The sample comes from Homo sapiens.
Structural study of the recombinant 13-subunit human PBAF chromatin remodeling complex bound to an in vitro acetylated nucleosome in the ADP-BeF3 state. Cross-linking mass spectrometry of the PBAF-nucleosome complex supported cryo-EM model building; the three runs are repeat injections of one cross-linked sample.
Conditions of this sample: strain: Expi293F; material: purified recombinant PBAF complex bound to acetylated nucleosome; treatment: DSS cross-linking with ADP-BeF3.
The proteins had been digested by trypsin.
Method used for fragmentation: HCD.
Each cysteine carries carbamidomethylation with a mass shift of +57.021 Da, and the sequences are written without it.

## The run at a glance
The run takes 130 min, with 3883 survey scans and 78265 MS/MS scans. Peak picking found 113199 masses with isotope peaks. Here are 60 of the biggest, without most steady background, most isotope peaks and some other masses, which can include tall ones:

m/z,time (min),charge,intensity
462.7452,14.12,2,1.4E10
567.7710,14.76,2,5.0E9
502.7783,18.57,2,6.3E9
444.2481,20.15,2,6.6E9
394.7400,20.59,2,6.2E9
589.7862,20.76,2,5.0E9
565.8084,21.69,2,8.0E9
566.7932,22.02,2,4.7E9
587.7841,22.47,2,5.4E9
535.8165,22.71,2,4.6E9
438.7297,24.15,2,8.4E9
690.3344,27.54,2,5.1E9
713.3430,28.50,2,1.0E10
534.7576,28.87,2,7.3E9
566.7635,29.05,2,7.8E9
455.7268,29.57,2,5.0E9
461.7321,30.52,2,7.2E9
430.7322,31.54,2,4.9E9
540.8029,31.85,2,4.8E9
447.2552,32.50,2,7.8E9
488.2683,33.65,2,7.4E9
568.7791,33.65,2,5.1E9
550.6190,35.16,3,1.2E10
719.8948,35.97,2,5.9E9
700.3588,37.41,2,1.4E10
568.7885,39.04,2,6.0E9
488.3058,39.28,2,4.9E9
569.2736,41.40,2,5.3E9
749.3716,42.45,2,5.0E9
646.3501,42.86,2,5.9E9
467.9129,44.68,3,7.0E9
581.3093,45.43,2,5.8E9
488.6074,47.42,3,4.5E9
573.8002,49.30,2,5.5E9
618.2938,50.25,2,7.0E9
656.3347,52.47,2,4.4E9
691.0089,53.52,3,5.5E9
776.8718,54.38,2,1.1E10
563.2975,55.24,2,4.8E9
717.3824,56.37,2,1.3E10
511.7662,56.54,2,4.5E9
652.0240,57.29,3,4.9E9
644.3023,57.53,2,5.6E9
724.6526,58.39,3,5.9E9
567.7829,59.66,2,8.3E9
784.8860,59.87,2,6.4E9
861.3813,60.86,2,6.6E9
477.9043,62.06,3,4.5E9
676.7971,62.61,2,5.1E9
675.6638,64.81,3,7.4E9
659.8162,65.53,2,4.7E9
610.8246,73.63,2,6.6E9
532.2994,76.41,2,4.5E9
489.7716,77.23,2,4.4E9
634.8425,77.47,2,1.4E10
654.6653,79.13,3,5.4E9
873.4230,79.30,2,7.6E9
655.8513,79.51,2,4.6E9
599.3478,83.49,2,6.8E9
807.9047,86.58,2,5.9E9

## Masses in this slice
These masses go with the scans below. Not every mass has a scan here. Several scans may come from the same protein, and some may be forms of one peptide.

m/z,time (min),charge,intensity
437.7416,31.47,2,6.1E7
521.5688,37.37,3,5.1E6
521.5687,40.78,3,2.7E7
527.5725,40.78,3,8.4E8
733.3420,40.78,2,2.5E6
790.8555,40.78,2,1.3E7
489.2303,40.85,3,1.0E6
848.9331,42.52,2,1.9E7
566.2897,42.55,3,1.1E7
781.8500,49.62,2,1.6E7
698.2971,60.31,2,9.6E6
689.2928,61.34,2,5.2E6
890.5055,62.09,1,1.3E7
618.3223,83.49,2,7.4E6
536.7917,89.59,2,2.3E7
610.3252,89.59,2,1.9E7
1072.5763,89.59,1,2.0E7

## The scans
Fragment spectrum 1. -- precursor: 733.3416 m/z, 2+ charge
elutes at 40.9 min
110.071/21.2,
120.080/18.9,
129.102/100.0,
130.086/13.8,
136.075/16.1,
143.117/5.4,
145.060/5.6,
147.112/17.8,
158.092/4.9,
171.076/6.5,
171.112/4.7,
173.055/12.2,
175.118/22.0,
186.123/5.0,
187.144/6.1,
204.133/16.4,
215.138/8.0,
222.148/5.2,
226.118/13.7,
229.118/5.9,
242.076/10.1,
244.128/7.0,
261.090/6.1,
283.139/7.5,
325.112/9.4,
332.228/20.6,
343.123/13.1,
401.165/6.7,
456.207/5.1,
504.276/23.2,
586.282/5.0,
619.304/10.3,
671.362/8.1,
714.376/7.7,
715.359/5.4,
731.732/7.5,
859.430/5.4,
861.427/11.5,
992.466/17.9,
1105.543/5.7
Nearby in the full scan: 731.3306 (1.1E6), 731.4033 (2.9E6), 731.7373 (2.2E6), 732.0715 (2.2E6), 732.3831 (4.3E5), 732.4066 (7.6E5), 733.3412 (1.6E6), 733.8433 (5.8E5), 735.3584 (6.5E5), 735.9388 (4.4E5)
Peptide candidates:
#1 DGSTLMEIDGDKGK: 99%
From: Actin-like protein 6A (ACTL6A, O96019)
What each peak is: {"129.102": "y1-H2O", "130.086": "y1-NH3", "145.060": "a2", "147.112": "y1", "173.055": "b2", "186.123": "y2-H2O", "204.133": "y2", "242.076": "b3-H2O", "332.228": "y3", "343.123": "b4-H2O", "401.165": "internal IDGD", "456.207": "b5-H2O", "504.276": "y5", "619.304": "y6", "714.376": "y7-H2O", "715.359": "y7-NH3", "861.427": "y8", "992.466": "y9", "1105.543": "y10"}

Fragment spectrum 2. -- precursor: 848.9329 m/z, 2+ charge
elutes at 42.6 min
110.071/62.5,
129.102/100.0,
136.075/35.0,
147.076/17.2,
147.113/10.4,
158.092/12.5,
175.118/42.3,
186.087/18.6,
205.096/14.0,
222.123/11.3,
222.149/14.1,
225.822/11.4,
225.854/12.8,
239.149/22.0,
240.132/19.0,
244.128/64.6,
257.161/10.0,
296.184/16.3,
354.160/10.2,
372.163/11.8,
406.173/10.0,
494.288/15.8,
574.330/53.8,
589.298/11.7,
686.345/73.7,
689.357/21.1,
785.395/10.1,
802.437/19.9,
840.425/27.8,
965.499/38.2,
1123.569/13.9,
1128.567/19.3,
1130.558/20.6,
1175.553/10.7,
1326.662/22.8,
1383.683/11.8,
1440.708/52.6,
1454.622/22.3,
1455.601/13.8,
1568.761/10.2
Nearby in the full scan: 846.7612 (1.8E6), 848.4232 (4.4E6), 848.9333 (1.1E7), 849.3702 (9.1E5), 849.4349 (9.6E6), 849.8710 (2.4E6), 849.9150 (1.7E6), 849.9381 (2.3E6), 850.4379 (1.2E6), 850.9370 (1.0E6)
Peptide candidates:
#1 KQGGPTYYIDTNALR: 99%
From: Actin-like protein 6A (ACTL6A, O96019)
What each peak is: {"136.075": "immonium Y", "158.092": "y1-NH3", "175.118": "y1", "186.087": "internal QG", "239.149": "b2-H2O", "240.132": "b2-NH3", "257.161": "b2", "574.330": "y5", "689.357": "y6", "802.437": "y7", "840.425": "prec-NH3++", "965.499": "y8", "1128.567": "y9", "1326.662": "y11", "1383.683": "y12", "1440.708": "y13", "1568.761": "y14"}

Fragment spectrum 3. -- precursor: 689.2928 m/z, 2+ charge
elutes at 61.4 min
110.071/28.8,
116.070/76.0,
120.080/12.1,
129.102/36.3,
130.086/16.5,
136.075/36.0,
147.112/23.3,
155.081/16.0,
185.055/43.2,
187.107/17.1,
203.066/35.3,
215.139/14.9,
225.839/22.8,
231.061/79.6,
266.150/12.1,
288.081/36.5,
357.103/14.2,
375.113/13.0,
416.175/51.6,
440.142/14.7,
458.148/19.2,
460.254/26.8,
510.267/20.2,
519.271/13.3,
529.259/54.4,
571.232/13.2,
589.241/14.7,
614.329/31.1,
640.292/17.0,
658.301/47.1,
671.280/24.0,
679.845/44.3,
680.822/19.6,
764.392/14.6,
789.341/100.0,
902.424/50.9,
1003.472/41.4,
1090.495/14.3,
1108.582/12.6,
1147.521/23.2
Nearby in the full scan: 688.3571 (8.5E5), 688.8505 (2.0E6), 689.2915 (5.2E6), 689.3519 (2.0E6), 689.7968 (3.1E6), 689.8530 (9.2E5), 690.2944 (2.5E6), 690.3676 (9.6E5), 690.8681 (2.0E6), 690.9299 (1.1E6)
Peptide candidates:
#1 DDGSTLMEID(-h2o)GDK: 45%
#2 DDGSTLMEIDGD(-h2o)K: 40%
The fragments leave the site open.
From: Actin-like protein 6A (ACTL6A, O96019)
What each peak is under the best match: {"129.102": "y1-H2O", "130.086": "y1-NH3", "147.112": "y1", "203.066": "a2", "215.139": "internal TL", "231.061": "b2", "288.081": "b3", "357.103": "b4-H2O", "375.113": "b4", "416.175": "y4", "458.148": "b5-H2O", "529.259": "y5", "571.232": "b6-H2O", "589.241": "b6", "640.292": "y6-H2O", "658.301": "y6", "789.341": "y7", "902.424": "y8", "1003.472": "y9", "1090.495": "y10", "1147.521": "y11"}

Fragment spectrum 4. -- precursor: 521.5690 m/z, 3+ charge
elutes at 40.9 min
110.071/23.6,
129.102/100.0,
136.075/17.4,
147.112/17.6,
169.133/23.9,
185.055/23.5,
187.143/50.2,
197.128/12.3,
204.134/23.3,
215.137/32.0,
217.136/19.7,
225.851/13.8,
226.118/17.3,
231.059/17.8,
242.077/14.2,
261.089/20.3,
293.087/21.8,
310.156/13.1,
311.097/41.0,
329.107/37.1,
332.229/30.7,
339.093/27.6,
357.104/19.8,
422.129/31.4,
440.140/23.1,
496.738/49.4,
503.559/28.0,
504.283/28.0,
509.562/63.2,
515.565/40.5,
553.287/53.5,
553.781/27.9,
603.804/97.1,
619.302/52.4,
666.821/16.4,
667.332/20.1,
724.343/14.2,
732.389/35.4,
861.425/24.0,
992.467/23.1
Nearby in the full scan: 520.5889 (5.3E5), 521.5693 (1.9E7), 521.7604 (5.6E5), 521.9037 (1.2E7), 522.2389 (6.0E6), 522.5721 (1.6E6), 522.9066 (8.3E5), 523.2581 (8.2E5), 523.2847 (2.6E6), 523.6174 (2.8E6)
Compared with scan 1, this peptide measures about 97.02 Da heavier. The two peak together, so the shorter may have broken off the longer in the ion source. Recurring here: scan 1's y1, y2, y3, y5, y6, y8 and y9.
Peptide candidates:
#1 DDGS(-h2o)TLMEIDGDKGK: 80%
#2 none of these: 20%
From: Actin-like protein 6A (ACTL6A, O96019), if the peptide is right
What each peak is: {"129.102": "y1-H2O", "147.112": "y1", "187.143": "internal TL-CO", "197.128": "internal TL-H2O", "204.134": "y2", "215.137": "internal TL", "231.059": "b2", "242.077": "internal DGS(-h2o)", "261.089": "internal ME", "310.156": "y6++", "329.107": "a4", "332.229": "y3", "339.093": "b4-H2O", "357.104": "b4", "440.140": "b5-H2O", "496.738": "y9++", "504.283": "y5", "515.565": "prec-H2O+++", "553.287": "y10++", "603.804": "y11++", "619.302": "y6", "666.821": "y13++", "724.343": "y14++", "732.389": "y7", "861.425": "y8", "992.467": "y9"}

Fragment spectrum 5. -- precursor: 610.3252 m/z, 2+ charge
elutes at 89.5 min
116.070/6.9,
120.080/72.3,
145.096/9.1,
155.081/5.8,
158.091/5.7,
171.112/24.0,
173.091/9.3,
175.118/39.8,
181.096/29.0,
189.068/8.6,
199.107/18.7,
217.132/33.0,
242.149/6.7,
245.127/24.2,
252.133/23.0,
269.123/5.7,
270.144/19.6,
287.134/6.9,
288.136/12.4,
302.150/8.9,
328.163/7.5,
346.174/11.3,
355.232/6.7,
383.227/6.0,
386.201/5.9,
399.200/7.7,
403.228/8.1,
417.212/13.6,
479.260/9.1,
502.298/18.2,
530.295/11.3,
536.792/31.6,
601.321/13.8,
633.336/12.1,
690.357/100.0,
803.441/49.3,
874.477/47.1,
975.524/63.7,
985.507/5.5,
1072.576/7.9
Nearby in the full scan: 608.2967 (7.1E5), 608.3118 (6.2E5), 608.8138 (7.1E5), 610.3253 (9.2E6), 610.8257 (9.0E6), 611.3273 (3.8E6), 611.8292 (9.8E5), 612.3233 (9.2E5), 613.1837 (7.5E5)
Peptide candidates:
#1 FPTAIGMVVER: 99%
From: Actin-like protein 6A (ACTL6A, O96019)
What each peak is: {"120.080": "immonium F", "145.096": "internal TA-CO", "155.081": "internal TA-H2O", "158.091": "y1-NH3", "171.112": "internal IG", "173.091": "internal TA", "175.118": "y1", "181.096": "internal PT-H2O", "189.068": "internal GM", "199.107": "internal PT", "217.132": "a2", "242.149": "internal AIG", "245.127": "b2", "252.133": "internal PTA-H2O", "270.144": "internal PTA", "287.134": "y2-NH3", "288.136": "internal GMV", "302.150": "internal IGM", "328.163": "b3-H2O", "346.174": "b3", "383.227": "internal PTAI", "386.201": "y3-NH3", "399.200": "b4-H2O", "403.228": "y3", "417.212": "b4", "479.260": "y9-H2O++", "502.298": "y4", "530.295": "b5", "536.792": "y10++", "601.321": "prec-H2O++", "633.336": "y5", "690.357": "y6", "803.441": "y7", "874.477": "y8", "975.524": "y9", "1072.576": "y10"}

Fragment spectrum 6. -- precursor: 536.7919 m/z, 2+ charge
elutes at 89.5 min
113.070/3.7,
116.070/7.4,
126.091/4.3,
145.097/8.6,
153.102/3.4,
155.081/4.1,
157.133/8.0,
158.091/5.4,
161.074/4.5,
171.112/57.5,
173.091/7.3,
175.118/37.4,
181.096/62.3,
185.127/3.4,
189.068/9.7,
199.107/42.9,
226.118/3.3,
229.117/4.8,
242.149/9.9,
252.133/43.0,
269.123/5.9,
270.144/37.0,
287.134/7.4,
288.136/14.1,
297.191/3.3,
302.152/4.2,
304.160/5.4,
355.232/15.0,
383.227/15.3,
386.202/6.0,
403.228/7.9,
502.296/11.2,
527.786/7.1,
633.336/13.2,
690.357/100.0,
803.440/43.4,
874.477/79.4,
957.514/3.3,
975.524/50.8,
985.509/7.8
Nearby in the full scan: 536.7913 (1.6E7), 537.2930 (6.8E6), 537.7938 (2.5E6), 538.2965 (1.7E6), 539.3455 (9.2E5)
Compared with scan 5, this peptide measures about 147.07 Da lighter. The two peak together, so the shorter may have broken off the longer in the ion source. Shared peaks include scan 5's y1, y3, y4, y5, y6, y7, y8 and y9. Shifted by that mass: that scan's b3 to 199.107 (b2 here), b4 to 270.144 (b3 here), b5 to 383.227 (b4 here).
Peptide candidates:
#1 PTAIGMVVER: 99%
From: Actin-like protein 6A (ACTL6A, O96019)
What each peak is: {"145.097": "internal TA-CO", "155.081": "internal TA-H2O", "157.133": "internal AI-CO", "158.091": "y1-NH3", "161.074": "internal GM-CO", "171.112": "a2", "173.091": "internal TA", "175.118": "y1", "181.096": "b2-H2O", "185.127": "internal AI", "189.068": "internal GM", "199.107": "b2", "229.117": "internal VE", "242.149": "a3", "252.133": "b3-H2O", "270.144": "b3", "287.134": "y2-NH3", "288.136": "internal GMV", "302.152": "internal IGM", "304.160": "y2", "355.232": "a4", "383.227": "b4", "386.202": "y3-NH3", "403.228": "y3", "502.296": "y4", "527.786": "prec-H2O++", "633.336": "y5", "690.357": "y6", "803.440": "y7", "874.477": "y8", "957.514": "y9-H2O", "975.524": "y9"}

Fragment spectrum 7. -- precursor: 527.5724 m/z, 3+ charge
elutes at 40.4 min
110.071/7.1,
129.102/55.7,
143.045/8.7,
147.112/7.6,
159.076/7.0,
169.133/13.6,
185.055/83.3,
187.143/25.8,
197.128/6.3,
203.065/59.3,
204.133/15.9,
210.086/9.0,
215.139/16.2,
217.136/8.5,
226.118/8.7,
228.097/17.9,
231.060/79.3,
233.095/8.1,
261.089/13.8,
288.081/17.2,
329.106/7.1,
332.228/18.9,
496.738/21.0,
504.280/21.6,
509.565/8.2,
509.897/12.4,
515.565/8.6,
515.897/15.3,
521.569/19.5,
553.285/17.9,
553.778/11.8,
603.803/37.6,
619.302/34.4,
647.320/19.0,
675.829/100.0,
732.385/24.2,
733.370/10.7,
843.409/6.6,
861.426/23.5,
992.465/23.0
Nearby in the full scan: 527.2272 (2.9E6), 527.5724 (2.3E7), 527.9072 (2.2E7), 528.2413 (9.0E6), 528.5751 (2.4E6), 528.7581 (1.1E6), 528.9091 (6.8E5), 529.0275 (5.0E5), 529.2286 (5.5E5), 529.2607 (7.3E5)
Relative to scan 1, this peptide measures about 115.03 Da heavier. The two peak together, so the shorter may have broken off the longer in the ion source. Recurring here: scan 1's y1, y2, y3, y5, y6, y8 and y9. Shifted by that mass: scan 1's b2 to 288.081 (b3 here).
Peptide candidates:
#1 DDGSTLMEIDGDKGK: 99%
From: Actin-like protein 6A (ACTL6A, O96019)
What each peak is: {"129.102": "y1-H2O", "147.112": "y1", "187.143": "internal TL-CO", "197.128": "internal TL-H2O", "203.065": "a2", "204.133": "y2", "215.139": "internal TL", "231.060": "b2", "233.095": "internal ME-CO", "261.089": "internal ME", "288.081": "b3", "332.228": "y3", "496.738": "y9++", "504.280": "y5", "521.569": "prec-H2O+++", "603.803": "y11++", "619.302": "y6", "647.320": "y12++", "675.829": "y13++", "732.385": "y7", "843.409": "y8-H2O", "861.426": "y8", "992.465": "y9"}

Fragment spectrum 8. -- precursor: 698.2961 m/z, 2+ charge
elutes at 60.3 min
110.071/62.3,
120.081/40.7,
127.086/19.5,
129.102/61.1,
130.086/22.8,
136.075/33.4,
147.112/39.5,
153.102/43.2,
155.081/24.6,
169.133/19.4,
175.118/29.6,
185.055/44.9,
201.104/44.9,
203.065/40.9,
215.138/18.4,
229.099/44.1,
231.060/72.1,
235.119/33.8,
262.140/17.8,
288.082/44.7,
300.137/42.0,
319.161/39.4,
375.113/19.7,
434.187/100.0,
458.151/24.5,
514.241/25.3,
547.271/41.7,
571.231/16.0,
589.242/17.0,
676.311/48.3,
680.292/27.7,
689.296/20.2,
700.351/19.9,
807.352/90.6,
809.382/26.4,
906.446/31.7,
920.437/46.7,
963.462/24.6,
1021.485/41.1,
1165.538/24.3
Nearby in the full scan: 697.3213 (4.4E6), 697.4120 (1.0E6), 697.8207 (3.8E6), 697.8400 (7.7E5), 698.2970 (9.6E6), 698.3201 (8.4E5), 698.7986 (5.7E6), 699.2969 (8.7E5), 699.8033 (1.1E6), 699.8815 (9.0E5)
Against scan 7, the neutral mass is about 185.12 Da lighter. The peaks in common include that scan's b2, b3 and y1. Shifted by that mass: that scan's y5 to 319.161 (y3 here), y6 to 434.187 (y4 here), y7 to 547.271 (y5 here), y8 to 676.311 (y6 here), y9 to 807.352 (y7 here).
Peptide candidates:
#1 DDGSTLMEIDGDK: 99%
From: Actin-like protein 6A (ACTL6A, O96019)
What each peak is: {"129.102": "y1-H2O", "130.086": "y1-NH3", "147.112": "y1", "203.065": "a2", "215.138": "internal TL", "231.060": "b2", "262.140": "y2", "288.082": "b3", "319.161": "y3", "375.113": "b4", "434.187": "y4", "458.151": "b5-H2O", "547.271": "y5", "571.231": "b6-H2O", "589.242": "b6", "676.311": "y6", "689.296": "prec-H2O++", "807.352": "y7", "920.437": "y8", "1021.485": "y9", "1165.538": "y11"}

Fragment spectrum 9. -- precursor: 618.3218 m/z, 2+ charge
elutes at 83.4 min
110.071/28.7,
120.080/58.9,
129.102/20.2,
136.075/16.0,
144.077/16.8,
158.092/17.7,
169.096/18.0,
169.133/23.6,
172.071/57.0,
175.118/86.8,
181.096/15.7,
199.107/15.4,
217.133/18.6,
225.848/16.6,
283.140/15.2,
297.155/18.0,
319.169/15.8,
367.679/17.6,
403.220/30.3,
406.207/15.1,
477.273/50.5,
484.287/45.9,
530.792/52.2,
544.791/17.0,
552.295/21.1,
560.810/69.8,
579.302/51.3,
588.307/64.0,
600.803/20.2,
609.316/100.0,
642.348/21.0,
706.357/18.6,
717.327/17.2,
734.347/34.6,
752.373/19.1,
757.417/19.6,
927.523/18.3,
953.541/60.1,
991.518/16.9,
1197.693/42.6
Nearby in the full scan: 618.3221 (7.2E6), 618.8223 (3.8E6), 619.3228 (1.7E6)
Compared with scan 5, this peptide measures about 15.99 Da heavier. The peaks in common include that scan's y1. Moved by the same mass, divided by the ion's charge: scan 5's y6 to 706.357, y9 to 991.518, y10++ to 544.791.
Peptide candidates:
#1 FPTAIGM(ox)VVER: 99%
From: Actin-like protein 6A (ACTL6A, O96019)
What each peak is: {"120.080": "immonium F", "158.092": "y1-NH3", "175.118": "y1", "217.133": "a2", "484.287": "y4-H2O", "544.791": "y10++", "609.316": "prec-H2O++", "706.357": "y6", "734.347": "b7", "927.523": "y9-CH4SO", "991.518": "y9"}

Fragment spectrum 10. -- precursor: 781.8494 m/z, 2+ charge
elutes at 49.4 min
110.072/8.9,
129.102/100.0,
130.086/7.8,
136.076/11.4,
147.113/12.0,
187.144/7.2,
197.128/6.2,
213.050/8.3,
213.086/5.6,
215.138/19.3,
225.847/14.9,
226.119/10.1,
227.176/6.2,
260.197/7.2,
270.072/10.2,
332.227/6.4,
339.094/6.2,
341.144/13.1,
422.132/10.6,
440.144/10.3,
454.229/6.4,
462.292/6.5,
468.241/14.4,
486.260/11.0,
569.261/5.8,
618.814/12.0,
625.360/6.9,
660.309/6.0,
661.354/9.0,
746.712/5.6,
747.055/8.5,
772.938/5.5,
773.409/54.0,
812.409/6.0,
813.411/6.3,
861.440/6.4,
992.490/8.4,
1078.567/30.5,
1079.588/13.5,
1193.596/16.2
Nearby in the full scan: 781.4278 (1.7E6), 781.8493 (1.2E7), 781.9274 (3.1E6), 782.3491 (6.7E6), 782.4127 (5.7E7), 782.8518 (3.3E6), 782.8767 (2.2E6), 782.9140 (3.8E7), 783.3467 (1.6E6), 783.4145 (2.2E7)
Peptide candidates:
#1 D(-h2o)DGSTLMEIDGDKGK: 20%
#2 DD(-h2o)GSTLMEIDGDKGK: 20%
#3 none of these: 60%
The fragments leave the site open.
From: Actin-like protein 6A (ACTL6A, O96019), if the peptide is right
What each peak is under the best match: {"129.102": "y1-H2O", "130.086": "y1-NH3", "147.113": "y1", "213.050": "b2", "270.072": "b3", "332.227": "y3", "339.094": "b4-H2O", "440.144": "b5-H2O", "486.260": "y5-H2O", "861.440": "y8", "992.490": "y9"}

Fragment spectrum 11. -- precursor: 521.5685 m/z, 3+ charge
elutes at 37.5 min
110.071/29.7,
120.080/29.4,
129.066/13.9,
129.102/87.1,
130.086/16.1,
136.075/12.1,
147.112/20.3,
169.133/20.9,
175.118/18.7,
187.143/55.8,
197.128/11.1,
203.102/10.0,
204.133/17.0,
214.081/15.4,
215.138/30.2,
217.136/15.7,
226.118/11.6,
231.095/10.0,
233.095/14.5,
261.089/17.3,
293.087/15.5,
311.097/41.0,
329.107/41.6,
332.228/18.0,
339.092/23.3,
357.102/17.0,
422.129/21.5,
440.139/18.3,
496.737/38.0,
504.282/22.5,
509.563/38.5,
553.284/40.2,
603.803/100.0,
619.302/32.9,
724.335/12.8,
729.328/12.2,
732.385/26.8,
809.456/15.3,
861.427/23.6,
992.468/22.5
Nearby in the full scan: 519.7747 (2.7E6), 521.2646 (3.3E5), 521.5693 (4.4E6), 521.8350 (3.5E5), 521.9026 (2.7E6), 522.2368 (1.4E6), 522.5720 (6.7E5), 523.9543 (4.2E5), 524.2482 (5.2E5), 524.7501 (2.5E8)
Peptide candidates:
#1 DD(-h2o)GSTLMEIDGDKGK: 45%
#2 DDGS(-h2o)TLMEIDGDKGK: 30%
#3 D(-h2o)DGSTLMEIDGDKGK: 10%
The fragments leave the site open.
From: Actin-like protein 6A (ACTL6A, O96019)
What each peak is under the best match: {"129.102": "y1-H2O", "130.086": "y1-NH3", "147.112": "y1", "187.143": "internal TL-CO", "197.128": "internal TL-H2O", "204.133": "y2", "215.138": "internal TL", "233.095": "internal ME-CO", "261.089": "internal ME", "329.107": "a4", "332.228": "y3", "339.092": "b4-H2O", "357.102": "b4", "440.139": "b5-H2O", "496.737": "y9++", "553.284": "y10++", "603.803": "y11++", "619.302": "y6", "724.335": "y14++", "732.385": "y7", "861.427": "y8", "992.468": "y9"}

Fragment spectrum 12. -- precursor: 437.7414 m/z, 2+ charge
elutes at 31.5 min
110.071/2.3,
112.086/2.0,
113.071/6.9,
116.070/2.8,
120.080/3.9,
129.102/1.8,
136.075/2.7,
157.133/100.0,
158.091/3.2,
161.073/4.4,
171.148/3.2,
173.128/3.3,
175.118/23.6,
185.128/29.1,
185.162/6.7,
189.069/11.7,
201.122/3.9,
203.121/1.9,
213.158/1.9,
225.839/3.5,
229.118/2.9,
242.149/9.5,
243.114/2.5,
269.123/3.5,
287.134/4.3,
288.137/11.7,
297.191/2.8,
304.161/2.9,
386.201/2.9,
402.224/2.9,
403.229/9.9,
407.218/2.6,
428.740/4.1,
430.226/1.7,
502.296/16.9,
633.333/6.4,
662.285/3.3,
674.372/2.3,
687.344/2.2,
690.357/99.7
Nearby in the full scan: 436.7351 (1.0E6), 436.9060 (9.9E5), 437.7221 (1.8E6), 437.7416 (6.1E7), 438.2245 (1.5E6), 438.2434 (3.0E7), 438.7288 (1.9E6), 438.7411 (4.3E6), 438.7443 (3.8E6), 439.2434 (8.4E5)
Compared with scan 6, the neutral mass is about 198.10 Da lighter. Recurring here: that scan's y1, y2, y3, y4, y5 and y6. Shifted by that mass: that scan's b4 to 185.128 (b2 here).
Peptide candidates:
#1 AIGMVVER: 99%
From: Actin-like protein 6A (ACTL6A, O96019)
What each peak is: {"112.086": "immonium R-NH3", "157.133": "a2", "158.091": "y1-NH3", "161.073": "internal GM-CO", "175.118": "y1", "185.128": "b2", "189.069": "internal GM", "201.122": "internal VE-CO", "229.118": "internal VE", "242.149": "b3", "287.134": "y2-NH3", "288.137": "internal GMV", "304.161": "y2", "386.201": "y3-NH3", "402.224": "y7++", "403.229": "y3", "428.740": "prec-H2O++", "502.296": "y4", "633.333": "y5", "690.357": "y6"}

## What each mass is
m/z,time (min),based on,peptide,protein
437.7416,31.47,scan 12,AIGMVVER,ACTL6A
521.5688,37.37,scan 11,DD(-h2o)GSTLMEIDGDKGK (site uncertain),ACTL6A
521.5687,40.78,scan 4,DDGS(-h2o)TLMEIDGDKGK (uncertain),"ACTL6A, if the peptide is right"
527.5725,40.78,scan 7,DDGSTLMEIDGDKGK,ACTL6A
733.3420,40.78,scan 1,DGSTLMEIDGDKGK,ACTL6A
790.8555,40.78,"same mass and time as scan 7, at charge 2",DDGSTLMEIDGDKGK,ACTL6A
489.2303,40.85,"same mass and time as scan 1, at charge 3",DGSTLMEIDGDKGK,ACTL6A
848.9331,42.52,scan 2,KQGGPTYYIDTNALR,ACTL6A
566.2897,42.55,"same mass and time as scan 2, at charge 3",KQGGPTYYIDTNALR,ACTL6A
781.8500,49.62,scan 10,D(-h2o)DGSTLMEIDGDKGK (only a guess),"ACTL6A, if the peptide is right"
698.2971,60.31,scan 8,DDGSTLMEIDGDK,ACTL6A
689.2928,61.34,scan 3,DDGSTLMEID(-h2o)GDK (site uncertain),ACTL6A
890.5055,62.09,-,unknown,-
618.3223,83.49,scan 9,FPTAIGM(ox)VVER,ACTL6A
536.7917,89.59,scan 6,PTAIGMVVER,ACTL6A
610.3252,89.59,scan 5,FPTAIGMVVER,ACTL6A
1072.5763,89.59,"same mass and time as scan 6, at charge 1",PTAIGMVVER,ACTL6A

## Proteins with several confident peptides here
- Scans 1, 2, 3, 5, 6, 7, 8, 9, 11 and 12: 7 peptides of Actin-like protein 6A (ACTL6A, O96019). These scans cover residues 37-76 of its 429 residues. Scans 4 and 10 may belong here too.